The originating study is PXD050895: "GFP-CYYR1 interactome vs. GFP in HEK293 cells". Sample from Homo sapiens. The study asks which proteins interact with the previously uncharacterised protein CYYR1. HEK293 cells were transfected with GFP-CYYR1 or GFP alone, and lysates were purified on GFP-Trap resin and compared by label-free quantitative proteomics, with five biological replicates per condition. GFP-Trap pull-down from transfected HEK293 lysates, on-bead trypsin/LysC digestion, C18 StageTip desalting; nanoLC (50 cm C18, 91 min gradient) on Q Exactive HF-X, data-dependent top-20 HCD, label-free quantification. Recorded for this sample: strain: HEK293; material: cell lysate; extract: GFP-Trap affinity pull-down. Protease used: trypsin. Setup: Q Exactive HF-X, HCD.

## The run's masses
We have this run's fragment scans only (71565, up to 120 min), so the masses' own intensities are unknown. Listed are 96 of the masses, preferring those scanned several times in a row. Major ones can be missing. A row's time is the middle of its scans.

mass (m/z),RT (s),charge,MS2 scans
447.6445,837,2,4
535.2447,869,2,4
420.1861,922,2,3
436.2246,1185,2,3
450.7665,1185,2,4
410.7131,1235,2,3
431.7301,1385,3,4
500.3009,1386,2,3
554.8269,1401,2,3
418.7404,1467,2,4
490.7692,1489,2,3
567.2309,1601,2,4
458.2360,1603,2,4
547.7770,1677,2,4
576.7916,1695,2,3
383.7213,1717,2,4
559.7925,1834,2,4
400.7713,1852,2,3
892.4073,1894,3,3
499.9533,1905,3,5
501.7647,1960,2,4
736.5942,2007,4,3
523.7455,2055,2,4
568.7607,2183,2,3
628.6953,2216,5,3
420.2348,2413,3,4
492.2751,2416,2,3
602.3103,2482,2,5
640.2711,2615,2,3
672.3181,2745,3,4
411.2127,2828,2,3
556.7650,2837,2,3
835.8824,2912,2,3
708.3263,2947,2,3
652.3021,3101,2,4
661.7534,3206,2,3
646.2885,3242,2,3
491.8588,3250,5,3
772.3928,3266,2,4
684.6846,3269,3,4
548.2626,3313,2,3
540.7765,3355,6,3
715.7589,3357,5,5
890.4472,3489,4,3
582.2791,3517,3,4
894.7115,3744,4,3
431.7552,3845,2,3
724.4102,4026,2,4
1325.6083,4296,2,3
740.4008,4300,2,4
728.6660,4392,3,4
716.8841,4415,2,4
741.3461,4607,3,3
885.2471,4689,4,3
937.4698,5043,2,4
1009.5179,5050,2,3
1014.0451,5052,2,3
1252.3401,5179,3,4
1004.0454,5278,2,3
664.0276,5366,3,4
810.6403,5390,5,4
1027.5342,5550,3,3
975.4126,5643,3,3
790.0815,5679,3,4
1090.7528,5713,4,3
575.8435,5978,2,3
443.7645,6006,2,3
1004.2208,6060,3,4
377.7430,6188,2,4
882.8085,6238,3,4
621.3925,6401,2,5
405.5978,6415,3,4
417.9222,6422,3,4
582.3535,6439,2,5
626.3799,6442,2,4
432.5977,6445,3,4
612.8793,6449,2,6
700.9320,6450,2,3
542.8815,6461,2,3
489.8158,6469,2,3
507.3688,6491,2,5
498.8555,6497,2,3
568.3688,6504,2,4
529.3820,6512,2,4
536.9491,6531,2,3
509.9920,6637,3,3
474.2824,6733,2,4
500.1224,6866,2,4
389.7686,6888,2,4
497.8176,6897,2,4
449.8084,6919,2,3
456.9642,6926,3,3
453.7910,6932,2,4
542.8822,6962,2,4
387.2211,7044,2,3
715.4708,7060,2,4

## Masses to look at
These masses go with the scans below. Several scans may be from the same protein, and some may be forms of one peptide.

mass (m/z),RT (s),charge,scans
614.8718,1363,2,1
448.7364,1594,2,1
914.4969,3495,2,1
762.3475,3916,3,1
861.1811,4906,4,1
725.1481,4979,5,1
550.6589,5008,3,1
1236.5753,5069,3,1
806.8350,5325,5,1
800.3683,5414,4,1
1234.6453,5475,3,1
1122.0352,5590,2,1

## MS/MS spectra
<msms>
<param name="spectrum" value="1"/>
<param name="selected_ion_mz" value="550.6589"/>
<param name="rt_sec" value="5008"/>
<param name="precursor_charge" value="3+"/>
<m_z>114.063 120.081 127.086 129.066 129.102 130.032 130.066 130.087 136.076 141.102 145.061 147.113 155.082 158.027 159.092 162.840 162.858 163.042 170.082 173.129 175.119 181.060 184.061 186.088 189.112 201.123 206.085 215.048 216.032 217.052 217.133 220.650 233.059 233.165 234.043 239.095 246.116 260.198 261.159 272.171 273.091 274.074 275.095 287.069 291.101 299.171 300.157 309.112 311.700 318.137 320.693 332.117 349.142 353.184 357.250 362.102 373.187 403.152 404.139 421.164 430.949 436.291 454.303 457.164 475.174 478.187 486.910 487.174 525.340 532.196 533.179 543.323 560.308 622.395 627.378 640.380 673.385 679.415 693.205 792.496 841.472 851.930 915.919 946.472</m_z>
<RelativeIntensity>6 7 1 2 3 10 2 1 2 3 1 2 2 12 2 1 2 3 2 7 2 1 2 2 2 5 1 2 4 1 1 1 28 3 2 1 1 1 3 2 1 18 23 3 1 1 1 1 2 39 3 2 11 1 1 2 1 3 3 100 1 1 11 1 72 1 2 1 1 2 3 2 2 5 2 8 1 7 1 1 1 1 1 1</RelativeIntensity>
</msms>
Rank 1: LFVEALGQIGPAPPLK - probable, 90%
From: Multifunctional protein CAD (CAD, P27708)
Marked peaks: y1 = 147.113; y2 = 260.198; y3 = 357.250; y4 = 454.303; y5 = 525.340; y6 = 622.395; y6(2+) = 311.700; y7 = 679.415; y8 = 792.496; b2 = 261.159; b5 = 560.308; y1-H2O = 129.102; y1-NH3 = 130.087; y4-H2O = 436.291; a2 = 233.165; Imm-F = 120.081

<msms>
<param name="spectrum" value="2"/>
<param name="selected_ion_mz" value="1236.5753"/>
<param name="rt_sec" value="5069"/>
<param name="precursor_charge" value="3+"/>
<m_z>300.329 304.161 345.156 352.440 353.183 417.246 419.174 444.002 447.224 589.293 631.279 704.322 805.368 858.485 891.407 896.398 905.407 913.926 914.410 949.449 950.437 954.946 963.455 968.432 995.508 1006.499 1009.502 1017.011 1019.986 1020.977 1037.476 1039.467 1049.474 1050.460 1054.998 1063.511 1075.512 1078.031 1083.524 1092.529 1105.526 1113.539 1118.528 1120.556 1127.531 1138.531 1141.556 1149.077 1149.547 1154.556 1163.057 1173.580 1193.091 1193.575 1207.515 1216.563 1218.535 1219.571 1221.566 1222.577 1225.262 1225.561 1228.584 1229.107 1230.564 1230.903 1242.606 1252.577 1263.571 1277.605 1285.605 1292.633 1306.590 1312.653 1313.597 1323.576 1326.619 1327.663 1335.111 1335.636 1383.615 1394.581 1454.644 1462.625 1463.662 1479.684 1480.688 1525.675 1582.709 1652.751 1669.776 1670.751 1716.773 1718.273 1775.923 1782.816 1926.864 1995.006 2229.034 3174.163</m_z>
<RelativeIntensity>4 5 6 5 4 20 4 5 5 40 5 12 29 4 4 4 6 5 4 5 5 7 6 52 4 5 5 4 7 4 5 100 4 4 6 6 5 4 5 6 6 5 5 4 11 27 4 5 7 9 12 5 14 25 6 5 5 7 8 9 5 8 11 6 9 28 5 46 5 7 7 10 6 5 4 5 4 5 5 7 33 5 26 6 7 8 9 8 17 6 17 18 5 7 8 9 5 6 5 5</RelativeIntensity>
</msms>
Rank 1: QFCQT[-18.0106]VGYP[+15.9949]CVVRPSYVLSGAAMNVAYTDGDLER - possible, 40% / other - possible, 60%
From: Multifunctional protein CAD (CAD, P27708), if the peptide is right
Marked peaks: y2 = 304.161; y3 = 417.246; y5 = 589.293; y6 = 704.322; y7 = 805.368; y8 = 968.432; y9 = 1039.467; y10 = 1138.531; y11 = 1252.577; y12 = 1383.615; y13 = 1454.644; y14 = 1525.675; y15 = 1582.709; y16 = 1669.776; y17 = 1782.816; y21 = 2229.034; y22(2+) = 1193.091; y23(2+) = 1242.606; y32(2+) = 1716.773; b12 = 1323.576; b13 = 1479.684; b16(2+) = 913.926; b17(2+) = 963.455; b18(2+) = 1019.986; b19(2+) = 1063.511; b21(2+) = 1127.531; b22(2+) = 1163.057; b23(2+) = 1228.584; b24(2+) = 1285.605; b25(2+) = 1335.111; y8-H2O = 950.437; y16-NH3 = 1652.751; b11-NH3 = 1207.515; b16-NH3(2+) = 905.407; b17-NH3(2+) = 954.946; b19-NH3(2+) = 1054.998; b20-NH3(2+) = 1083.524; b21-H2O(2+) = 1118.528; b22-NH3(2+) = 1154.556; b23-H2O(2+) = 1219.571; b25-NH3(2+) = 1326.619; precursor-H2O(3+) = 1230.564; precursor-NH3(3+) = 1230.903; MNV internal = 345.156; PSYV internal = 447.224; b13 M+1 = 1480.688

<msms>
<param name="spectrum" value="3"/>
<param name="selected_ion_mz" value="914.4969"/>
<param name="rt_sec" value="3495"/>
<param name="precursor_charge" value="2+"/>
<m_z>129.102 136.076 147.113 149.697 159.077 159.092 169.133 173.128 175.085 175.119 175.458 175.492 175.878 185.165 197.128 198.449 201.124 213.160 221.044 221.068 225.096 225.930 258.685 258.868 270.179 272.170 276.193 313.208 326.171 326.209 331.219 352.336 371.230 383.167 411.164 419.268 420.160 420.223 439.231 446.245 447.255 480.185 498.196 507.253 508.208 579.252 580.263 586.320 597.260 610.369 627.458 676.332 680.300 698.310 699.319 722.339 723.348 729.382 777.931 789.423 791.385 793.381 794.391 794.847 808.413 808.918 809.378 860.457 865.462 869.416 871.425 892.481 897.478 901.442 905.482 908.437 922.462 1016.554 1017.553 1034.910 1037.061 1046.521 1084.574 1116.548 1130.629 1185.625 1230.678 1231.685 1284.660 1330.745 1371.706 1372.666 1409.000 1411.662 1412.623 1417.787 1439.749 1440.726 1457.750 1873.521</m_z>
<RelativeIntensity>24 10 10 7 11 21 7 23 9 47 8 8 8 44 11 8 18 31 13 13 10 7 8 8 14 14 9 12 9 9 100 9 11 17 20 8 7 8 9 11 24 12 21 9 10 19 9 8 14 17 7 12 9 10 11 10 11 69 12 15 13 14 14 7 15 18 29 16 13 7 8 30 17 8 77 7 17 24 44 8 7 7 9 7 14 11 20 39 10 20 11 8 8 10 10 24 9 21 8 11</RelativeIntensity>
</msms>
Rank 1: VLGTPVETIELTEDRR - confident, 99%
From: Multifunctional protein CAD (CAD, P27708)
Marked peaks: y1 = 175.119; y2 = 331.219; y3 = 446.245; y5 = 676.332; y6 = 789.423; y12 = 1457.750; y12(2+) = 729.382; y14(2+) = 808.413; b2 = 213.160; b3 = 270.179; b4 = 371.230; y2-H2O = 313.208; y7-NH3 = 901.442; y12-H2O = 1439.749; y12-NH3 = 1440.726; a2 = 185.165; precursor-H2O(2+) = 905.482; PVE internal = 326.171; y14(2+) M+1 = 808.918
Probable second peptide in the scan: ASDHSVTLGVSYPQLPR [z=2] - b2 = 159.077; y2 = 272.170; b4 = 411.164; b5 = 498.196; b6 = 597.260; y5 = 610.369; b7 = 698.310; y7 = 860.457; y9 = 1016.554; y11 = 1230.678

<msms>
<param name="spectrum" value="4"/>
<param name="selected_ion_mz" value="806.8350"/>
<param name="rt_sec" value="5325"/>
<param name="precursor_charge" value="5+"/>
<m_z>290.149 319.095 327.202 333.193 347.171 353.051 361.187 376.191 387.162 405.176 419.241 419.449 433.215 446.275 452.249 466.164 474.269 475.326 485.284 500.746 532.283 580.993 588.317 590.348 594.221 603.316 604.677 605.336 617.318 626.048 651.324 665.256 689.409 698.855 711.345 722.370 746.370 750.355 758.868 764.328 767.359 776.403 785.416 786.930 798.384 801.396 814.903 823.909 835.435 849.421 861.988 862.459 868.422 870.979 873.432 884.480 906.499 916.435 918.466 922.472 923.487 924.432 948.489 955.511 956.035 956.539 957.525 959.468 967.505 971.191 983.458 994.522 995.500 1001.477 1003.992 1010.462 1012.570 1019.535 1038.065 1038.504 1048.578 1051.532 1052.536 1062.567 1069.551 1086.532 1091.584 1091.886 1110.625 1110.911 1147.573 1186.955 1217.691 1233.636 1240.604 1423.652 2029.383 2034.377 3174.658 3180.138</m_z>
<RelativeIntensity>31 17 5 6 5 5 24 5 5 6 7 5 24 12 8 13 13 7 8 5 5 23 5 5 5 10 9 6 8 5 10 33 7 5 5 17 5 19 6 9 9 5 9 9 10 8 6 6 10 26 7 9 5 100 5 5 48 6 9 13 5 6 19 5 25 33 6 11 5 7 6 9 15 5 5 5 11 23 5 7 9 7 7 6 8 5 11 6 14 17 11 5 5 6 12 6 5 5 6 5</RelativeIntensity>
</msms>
Rank 1: AAFALGGLGSGFASNREELSALVAPAFAHTSQVLVDKSLK - probable, 90%
From: Multifunctional protein CAD (CAD, P27708)
Marked peaks: y4 = 475.326; y5 = 590.348; y6 = 689.409; y11 = 1217.691; y14(2+) = 786.930; y16(2+) = 870.979; y16(3+) = 580.993; y17(2+) = 906.499; y17(3+) = 604.677; y18(2+) = 956.035; y19(2+) = 1012.570; y28(3+) = 994.522; y30(3+) = 1062.567; y31(3+) = 1091.584; b3 = 290.149; b4 = 361.187; b5 = 474.269; b7 = 588.317; b18(2+) = 868.422; b21(2+) = 1003.992; y16-H2O(2+) = 861.988; y16-NH3(2+) = 862.459; b19-NH3(2+) = 916.435; b20-H2O(2+) = 959.468; b21-NH3(2+) = 995.500; b22-H2O(2+) = 1051.532; a4 = 333.193; a5 = 446.275; y18(2+) M+1 = 956.539

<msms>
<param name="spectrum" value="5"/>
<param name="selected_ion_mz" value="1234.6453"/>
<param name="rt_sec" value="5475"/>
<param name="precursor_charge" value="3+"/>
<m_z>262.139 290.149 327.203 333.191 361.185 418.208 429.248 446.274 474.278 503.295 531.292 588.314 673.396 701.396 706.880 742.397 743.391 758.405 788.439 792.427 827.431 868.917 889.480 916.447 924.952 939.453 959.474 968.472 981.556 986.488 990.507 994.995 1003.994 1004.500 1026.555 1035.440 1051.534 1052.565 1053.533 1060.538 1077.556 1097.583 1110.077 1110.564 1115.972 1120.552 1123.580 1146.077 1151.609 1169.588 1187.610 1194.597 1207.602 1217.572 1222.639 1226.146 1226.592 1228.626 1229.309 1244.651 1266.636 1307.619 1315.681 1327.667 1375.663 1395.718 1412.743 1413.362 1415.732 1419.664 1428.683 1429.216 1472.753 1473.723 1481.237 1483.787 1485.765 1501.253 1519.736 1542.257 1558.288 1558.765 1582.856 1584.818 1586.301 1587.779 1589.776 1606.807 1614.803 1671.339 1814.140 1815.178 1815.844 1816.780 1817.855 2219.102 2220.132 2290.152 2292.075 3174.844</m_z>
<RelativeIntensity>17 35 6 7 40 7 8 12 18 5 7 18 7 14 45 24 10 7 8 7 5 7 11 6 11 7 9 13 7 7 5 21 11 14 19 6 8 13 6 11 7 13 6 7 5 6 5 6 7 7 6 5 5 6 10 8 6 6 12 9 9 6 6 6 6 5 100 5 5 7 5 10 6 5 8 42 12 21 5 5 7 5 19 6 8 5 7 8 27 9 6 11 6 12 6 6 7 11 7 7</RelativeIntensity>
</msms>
Relative to scan 4, the neutral mass is about 328.22 Da lighter. Shared peaks include scan 4's b3, b4, b5, b7 and b21(2+). Moved by the same mass, divided by the ion's charge: scan 4's y11 to 889.480 (y8 here), y16(2+) to 706.880 (y13(2+) here), y17(2+) to 742.397 (y14(2+) here).
Rank 1: AAFALGGLGSGFASNREELSALVAPAFAHTSQVLVDK - confident, 99%
From: Multifunctional protein CAD (CAD, P27708)
Marked peaks: y2 = 262.139; y7 = 788.439; y8 = 889.480; y9 = 1026.555; y10 = 1097.583; y11 = 1244.651; y12 = 1315.681; y13 = 1412.743; y13(2+) = 706.880; y14 = 1483.787; y14(2+) = 742.397; y15 = 1582.856; y27(2+) = 1429.216; y28(2+) = 1472.753; y31(2+) = 1586.301; b3 = 290.149; b4 = 361.185; b5 = 474.278; b6 = 531.292; b7 = 588.314; b8 = 701.396; b9 = 758.405; b13 = 1120.552; b14 = 1207.602; b17 = 1606.807; b19(2+) = 924.952; b20(2+) = 968.472; b21(2+) = 1003.994; b22(2+) = 1060.538; b23 = 2219.102; b23(2+) = 1110.077; b24 = 2290.152; b31(2+) = 1501.253; b33(2+) = 1614.803; b34(2+) = 1671.339; y13-NH3 = 1395.718; b10-H2O = 827.431; b17-NH3 = 1589.776; b19-NH3(2+) = 916.447; b20-H2O(2+) = 959.474; b21-H2O(2+) = 994.995; b22-H2O(2+) = 1051.534; a4 = 333.191; a5 = 446.274; a6 = 503.295; a8 = 673.396; precursor-H2O(3+) = 1228.626; b21(2+) M+1 = 1004.500

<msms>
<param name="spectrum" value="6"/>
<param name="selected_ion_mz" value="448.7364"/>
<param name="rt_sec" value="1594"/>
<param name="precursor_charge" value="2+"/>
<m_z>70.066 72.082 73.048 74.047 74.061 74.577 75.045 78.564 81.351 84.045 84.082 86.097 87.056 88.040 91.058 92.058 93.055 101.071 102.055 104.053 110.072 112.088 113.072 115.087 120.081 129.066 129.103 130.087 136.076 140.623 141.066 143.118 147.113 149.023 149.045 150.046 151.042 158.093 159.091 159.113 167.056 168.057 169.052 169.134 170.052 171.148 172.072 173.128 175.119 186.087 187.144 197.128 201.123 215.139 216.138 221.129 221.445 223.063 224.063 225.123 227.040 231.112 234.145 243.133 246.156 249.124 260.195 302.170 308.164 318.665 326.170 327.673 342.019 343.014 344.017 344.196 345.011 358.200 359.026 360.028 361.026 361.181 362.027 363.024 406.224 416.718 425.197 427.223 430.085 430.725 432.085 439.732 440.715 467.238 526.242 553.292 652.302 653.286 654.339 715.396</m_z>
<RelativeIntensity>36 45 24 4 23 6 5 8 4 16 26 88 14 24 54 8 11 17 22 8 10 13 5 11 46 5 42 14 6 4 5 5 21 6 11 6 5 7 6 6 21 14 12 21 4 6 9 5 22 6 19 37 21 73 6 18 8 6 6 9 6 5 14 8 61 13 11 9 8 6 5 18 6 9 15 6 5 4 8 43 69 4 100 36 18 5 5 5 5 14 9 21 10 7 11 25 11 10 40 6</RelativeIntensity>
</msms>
Rank 1: ELTFCRK - likely, 75% / other - unlikely, 25%
From: Cytosolic Fe-S cluster assembly factor NUBP2 (NUBP2, Q9Y5Y2), if the peptide is right
Marked peaks: y1 = 147.113; y3 = 406.224; y4 = 553.292; y5 = 654.339; y5(2+) = 327.673; b2 = 243.133; y1-H2O = 129.103; y1-NH3 = 130.087; y5-H2O(2+) = 318.665; b2-H2O = 225.123; b3-H2O = 326.170; a1 = 102.055; a2 = 215.139; precursor-H2O(2+) = 439.732; Imm-T = 74.061; Imm-E-H2O = 84.045; Imm-K-NH3 = 84.082; Imm-L/I = 86.097; Imm-R-NH3 = 112.088; Imm-F = 120.081

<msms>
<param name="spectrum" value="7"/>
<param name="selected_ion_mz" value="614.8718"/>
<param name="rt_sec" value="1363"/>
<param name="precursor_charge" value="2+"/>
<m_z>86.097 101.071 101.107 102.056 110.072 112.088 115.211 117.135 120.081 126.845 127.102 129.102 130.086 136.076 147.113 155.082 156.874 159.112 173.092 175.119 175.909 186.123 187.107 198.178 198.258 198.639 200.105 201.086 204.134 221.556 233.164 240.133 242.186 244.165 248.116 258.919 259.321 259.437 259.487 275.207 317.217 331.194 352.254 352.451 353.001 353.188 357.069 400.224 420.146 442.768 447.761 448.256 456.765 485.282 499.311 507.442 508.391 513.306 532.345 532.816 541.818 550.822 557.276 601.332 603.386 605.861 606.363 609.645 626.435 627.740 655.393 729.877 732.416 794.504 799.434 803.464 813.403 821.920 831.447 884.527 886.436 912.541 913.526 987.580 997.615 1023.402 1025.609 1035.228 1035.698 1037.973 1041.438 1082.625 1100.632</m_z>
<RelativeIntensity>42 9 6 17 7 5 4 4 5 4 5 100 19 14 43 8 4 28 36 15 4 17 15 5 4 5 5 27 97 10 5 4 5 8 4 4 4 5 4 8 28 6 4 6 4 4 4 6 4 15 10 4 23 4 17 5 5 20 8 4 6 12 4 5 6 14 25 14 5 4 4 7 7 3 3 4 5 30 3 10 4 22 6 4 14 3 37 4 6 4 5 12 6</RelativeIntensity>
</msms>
Rank 1: KLREQGSLLGK - confident, 99%
From: Multifunctional protein CAD (CAD, P27708)
Marked peaks: y1 = 147.113; y2 = 204.134; y3 = 317.217; y8 = 831.447; y10 = 1100.632; y10(2+) = 550.822; b2 = 242.186; b5 = 655.393; b7 = 799.434; b7(2+) = 400.224; b8(2+) = 456.765; b9 = 1025.609; b9(2+) = 513.306; b10 = 1082.625; b10(2+) = 541.818; y1-H2O = 129.102; y1-NH3 = 130.086; y2-H2O = 186.123; y2-NH3 = 187.107; y9-H2O(2+) = 485.282; b8-H2O(2+) = 447.761; b8-NH3(2+) = 448.256; b10-H2O(2+) = 532.816; a1 = 101.107; a9 = 997.615; precursor-H2O(2+) = 605.861; precursor-NH3(2+) = 606.363; Imm-L/I = 86.097; Imm-Q = 101.071; Imm-E = 102.056; Imm-R-NH3 = 112.088

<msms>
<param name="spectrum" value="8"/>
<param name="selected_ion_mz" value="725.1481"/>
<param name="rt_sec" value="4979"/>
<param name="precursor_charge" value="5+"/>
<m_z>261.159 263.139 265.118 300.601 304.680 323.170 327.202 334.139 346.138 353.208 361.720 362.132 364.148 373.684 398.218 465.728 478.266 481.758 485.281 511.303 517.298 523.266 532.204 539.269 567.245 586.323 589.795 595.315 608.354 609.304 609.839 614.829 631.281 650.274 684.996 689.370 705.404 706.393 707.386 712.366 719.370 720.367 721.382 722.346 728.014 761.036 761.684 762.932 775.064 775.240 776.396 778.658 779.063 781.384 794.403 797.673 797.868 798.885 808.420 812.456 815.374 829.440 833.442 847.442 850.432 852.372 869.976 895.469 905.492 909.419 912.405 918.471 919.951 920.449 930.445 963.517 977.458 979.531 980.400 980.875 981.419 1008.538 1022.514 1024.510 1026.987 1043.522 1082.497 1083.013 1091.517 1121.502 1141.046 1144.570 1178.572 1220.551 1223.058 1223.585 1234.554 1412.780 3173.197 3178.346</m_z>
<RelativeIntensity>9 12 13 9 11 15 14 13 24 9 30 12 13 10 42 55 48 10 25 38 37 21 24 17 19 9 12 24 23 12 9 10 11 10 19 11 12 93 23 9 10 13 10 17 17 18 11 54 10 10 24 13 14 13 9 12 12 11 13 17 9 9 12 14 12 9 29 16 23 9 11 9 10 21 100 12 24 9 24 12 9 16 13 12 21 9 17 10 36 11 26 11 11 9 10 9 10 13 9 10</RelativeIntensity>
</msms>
Rank 1: IFHLPPQEDTYVEVDLEHEWTIPSHMPFSK - probable, 90%
From: Multifunctional protein CAD (CAD, P27708)
Marked peaks: y4 = 478.266; y5 = 609.304; y6(2+) = 373.684; y8 = 930.445; y8(2+) = 465.728; y9 = 1043.522; y10 = 1144.570; y13(2+) = 798.885; y15(2+) = 919.951; y16(2+) = 977.458; y17(2+) = 1026.987; y17(3+) = 684.996; y18(2+) = 1091.517; y18(3+) = 728.014; y19(2+) = 1141.046; y19(3+) = 761.036; b2 = 261.159; b3 = 398.218; b4 = 511.303; b5 = 608.354; b5(2+) = 304.680; b6 = 705.404; b6(2+) = 353.208; b8(2+) = 481.758; b9(2+) = 539.269; b10 = 1178.572; b10(2+) = 589.795; y7-H2O = 815.374; y18-H2O(2+) = 1082.497; y18-NH3(2+) = 1083.013; PPQ internal = 323.170; y15(2+) M+1 = 920.449

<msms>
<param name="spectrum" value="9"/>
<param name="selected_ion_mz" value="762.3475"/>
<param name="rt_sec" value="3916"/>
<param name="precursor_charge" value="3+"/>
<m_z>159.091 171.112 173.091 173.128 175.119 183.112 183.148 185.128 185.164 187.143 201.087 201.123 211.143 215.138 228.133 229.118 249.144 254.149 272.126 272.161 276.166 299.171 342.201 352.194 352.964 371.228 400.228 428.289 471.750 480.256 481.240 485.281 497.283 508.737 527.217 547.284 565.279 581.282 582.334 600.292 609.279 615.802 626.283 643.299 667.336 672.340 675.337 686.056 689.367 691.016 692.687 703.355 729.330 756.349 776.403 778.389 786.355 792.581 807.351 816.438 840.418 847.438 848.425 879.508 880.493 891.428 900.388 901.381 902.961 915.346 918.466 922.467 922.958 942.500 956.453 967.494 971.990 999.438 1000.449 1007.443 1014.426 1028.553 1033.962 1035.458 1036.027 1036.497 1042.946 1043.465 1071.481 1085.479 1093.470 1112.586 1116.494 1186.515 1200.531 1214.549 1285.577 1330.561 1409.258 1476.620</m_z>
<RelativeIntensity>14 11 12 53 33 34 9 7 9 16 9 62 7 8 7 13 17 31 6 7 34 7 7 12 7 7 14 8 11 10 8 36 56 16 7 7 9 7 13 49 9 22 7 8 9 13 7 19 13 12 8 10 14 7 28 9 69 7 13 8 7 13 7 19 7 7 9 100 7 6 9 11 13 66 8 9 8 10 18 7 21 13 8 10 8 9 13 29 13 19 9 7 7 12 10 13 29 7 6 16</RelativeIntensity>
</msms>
Rank 1: VTAVDWHFEEAVDGECPPQR - confident, 99%
From: Multifunctional protein CAD (CAD, P27708)
Marked peaks: y1 = 175.119; y3 = 400.228; y4 = 497.283; y4(2+) = 249.144; y5 = 600.292; y6 = 729.330; y7 = 786.355; y8 = 901.381; y9 = 1000.449; y10 = 1071.481; y11 = 1200.531; y13 = 1476.620; y14(2+) = 807.351; y15(2+) = 900.388; y17(2+) = 1007.443; y18(2+) = 1042.946; y19(2+) = 1093.470; b2 = 201.123; b3 = 272.161; b4 = 371.228; b6 = 672.340; b8 = 956.453; b10 = 1214.549; b11 = 1285.577; b11(2+) = 643.299; y4-NH3 = 480.256; y18-H2O(2+) = 1033.962; b2-H2O = 183.112; b3-H2O = 254.149; a2 = 173.128; precursor-H2O(3+) = 756.349; AV internal = 171.112; TA internal = 173.091; EA internal = 201.087; Imm-W = 159.091
Probable second peptide in the scan: TLHEWLQQHGIPGLQGVDTR [z=3] - b2 = 215.138; y2 = 276.166; b4 = 481.240; y5 = 547.284; y6 = 675.337; y9 = 942.500

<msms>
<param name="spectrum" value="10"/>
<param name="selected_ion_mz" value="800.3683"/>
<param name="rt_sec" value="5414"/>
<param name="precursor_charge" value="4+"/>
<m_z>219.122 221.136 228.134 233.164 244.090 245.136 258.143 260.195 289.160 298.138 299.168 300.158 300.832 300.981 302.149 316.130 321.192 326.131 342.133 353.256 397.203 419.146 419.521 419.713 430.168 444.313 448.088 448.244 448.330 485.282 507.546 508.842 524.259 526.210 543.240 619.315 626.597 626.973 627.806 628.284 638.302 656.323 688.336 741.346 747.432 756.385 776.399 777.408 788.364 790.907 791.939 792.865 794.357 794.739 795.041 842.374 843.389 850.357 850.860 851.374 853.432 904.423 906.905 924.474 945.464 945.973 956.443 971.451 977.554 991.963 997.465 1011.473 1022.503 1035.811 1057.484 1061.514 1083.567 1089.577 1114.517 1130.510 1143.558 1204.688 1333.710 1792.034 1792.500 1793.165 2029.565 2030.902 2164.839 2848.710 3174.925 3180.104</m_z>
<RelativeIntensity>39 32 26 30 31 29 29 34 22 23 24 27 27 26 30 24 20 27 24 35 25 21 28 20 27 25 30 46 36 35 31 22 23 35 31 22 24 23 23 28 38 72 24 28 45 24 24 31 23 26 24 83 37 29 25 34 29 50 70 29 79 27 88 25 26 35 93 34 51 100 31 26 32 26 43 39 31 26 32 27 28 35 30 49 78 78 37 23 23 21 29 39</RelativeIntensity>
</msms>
Rank 1: QDVEALWENMAVIDCFASDHAPHTLEEK - confident, 99%
From: Multifunctional protein CAD (CAD, P27708)
Marked peaks: y6 = 756.385; y7 = 853.432; y8 = 924.474; y13(2+) = 741.346; y14(2+) = 792.865; y15(2+) = 850.357; y16(2+) = 906.905; y17(2+) = 956.443; y18(2+) = 991.963; y19(2+) = 1057.484; y20(2+) = 1114.517; b2 = 244.090; b5 = 543.240; b6 = 656.323; b8 = 971.451; y2-H2O = 258.143; b3-NH3 = 326.131; b5-NH3 = 526.210; b6-H2O = 638.302; MAV internal = 302.149; WEN internal = 430.168; y15(2+) M+1 = 850.860

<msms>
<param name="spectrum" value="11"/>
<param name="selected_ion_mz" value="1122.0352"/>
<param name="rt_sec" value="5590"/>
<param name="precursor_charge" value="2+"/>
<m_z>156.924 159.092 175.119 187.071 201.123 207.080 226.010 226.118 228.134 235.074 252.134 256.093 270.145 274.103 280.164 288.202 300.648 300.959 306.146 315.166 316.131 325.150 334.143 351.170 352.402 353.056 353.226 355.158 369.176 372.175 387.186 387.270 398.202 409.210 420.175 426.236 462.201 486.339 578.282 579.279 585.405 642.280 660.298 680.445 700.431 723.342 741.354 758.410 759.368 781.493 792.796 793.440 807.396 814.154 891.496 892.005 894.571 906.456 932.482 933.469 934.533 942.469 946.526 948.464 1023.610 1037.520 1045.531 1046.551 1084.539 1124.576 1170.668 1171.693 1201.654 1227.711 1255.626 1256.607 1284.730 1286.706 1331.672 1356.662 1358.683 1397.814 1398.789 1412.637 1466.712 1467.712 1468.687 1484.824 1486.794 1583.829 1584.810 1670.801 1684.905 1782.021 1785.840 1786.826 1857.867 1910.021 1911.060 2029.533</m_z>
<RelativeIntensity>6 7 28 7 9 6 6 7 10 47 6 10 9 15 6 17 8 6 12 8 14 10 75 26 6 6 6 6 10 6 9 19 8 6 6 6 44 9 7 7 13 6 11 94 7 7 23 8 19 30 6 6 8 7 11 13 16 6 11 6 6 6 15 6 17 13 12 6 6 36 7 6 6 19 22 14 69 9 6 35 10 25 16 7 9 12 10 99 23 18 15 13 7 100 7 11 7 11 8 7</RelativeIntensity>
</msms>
Rank 1: GESLADSVQTMSCYADVVVLR - confident, 99%
From: Multifunctional protein CAD (CAD, P27708)
Marked peaks: y1 = 175.119; y2 = 288.202; y3 = 387.270; y4 = 486.339; y5 = 585.405; y6 = 700.431; y8 = 934.533; y10 = 1124.576; y12 = 1356.662; y16 = 1785.840; b2 = 187.071; b3 = 274.103; b4 = 387.186; y13-H2O = 1466.712; b3-H2O = 256.093; b4-H2O = 369.176; SVQ internal = 315.166; y13-H2O M+1 = 1467.712

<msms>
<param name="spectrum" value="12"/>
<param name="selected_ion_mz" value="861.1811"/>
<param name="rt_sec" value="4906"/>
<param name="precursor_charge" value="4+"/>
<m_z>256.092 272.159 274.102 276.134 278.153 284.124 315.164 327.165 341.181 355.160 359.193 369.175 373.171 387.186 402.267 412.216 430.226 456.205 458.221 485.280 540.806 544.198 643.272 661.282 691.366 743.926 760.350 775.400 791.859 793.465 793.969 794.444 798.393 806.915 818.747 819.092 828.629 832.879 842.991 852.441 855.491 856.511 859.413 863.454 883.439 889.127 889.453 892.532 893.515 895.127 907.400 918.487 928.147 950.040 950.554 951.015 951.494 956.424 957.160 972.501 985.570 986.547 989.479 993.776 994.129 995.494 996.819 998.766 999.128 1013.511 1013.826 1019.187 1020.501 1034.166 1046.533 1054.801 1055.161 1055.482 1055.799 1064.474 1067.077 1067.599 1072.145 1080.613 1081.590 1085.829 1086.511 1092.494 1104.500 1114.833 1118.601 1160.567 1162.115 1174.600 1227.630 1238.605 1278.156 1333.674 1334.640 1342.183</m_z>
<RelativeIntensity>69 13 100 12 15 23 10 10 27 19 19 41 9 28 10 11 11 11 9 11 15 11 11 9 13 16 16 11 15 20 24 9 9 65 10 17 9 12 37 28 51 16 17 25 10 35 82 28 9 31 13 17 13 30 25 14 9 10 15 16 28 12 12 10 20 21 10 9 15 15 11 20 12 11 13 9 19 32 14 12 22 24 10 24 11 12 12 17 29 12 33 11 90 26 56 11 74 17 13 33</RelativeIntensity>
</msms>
Rank 1: GESLADSVQTMSCYADVVVLRHPQPGAVELAAK - confident, 99%
From: Multifunctional protein CAD (CAD, P27708)
Marked peaks: y4 = 402.267; y9 = 855.491; y11 = 1080.613; y11(2+) = 540.806; y14(2+) = 743.926; y15(2+) = 793.465; y16(2+) = 842.991; y17(2+) = 892.532; y18(2+) = 950.040; y19(2+) = 985.570; y20(2+) = 1067.077; y21(2+) = 1118.601; y22(2+) = 1162.115; y23(2+) = 1227.630; y23(3+) = 818.747; y24(2+) = 1278.156; y24(3+) = 852.441; y25(2+) = 1342.183; y25(3+) = 895.127; y26(3+) = 928.147; y27(3+) = 957.160; y28(3+) = 995.494; y29(3+) = 1019.187; b3 = 274.102; b4 = 387.186; b5 = 458.221; y3-NH3 = 272.159; y25-NH3(2+) = 1333.674; b3-H2O = 256.092; b4-H2O = 369.175; b21-NH3(2+) = 1104.500; a4 = 359.193; a5 = 430.226; SVQ internal = 315.164; ADSV internal = 373.171; y15(2+) M+1 = 793.969

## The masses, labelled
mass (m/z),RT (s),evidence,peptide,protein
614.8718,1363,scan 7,KLREQGSLLGK,CAD
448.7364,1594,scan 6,ELTFCRK (uncertain),"NUBP2, if the peptide is right"
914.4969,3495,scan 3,VLGTPVETIELTEDRR,CAD
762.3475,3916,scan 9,VTAVDWHFEEAVDGECPPQR,CAD
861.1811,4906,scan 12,GESLADSVQTMSCYADVVVLRHPQPGAVELAAK,CAD
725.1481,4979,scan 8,IFHLPPQEDTYVEVDLEHEWTIPSHMPFSK,CAD
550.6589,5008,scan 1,LFVEALGQIGPAPPLK,CAD
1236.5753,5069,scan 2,QFCQT[-18.0106]VGYP[+15.9949]CVVRPSYVLSGAAMNVAYTDGDLER (only a guess),"CAD, if the peptide is right"
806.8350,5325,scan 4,AAFALGGLGSGFASNREELSALVAPAFAHTSQVLVDKSLK,CAD
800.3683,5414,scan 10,QDVEALWENMAVIDCFASDHAPHTLEEK,CAD
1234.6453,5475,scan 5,AAFALGGLGSGFASNREELSALVAPAFAHTSQVLVDK,CAD
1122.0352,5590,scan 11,GESLADSVQTMSCYADVVVLR,CAD

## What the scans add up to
- Scans 1, 3, 4, 5, 7, 8, 9, 10, 11 and 12: 10 peptides of Multifunctional protein CAD (CAD, P27708). These scans cover residues 127-137, 501-516, 556-595, 1359-1378, 1435-1450, 1668-1695, 1739-1768 and 2004-2036 of its 2225 residues. Scan 2 may belong here too.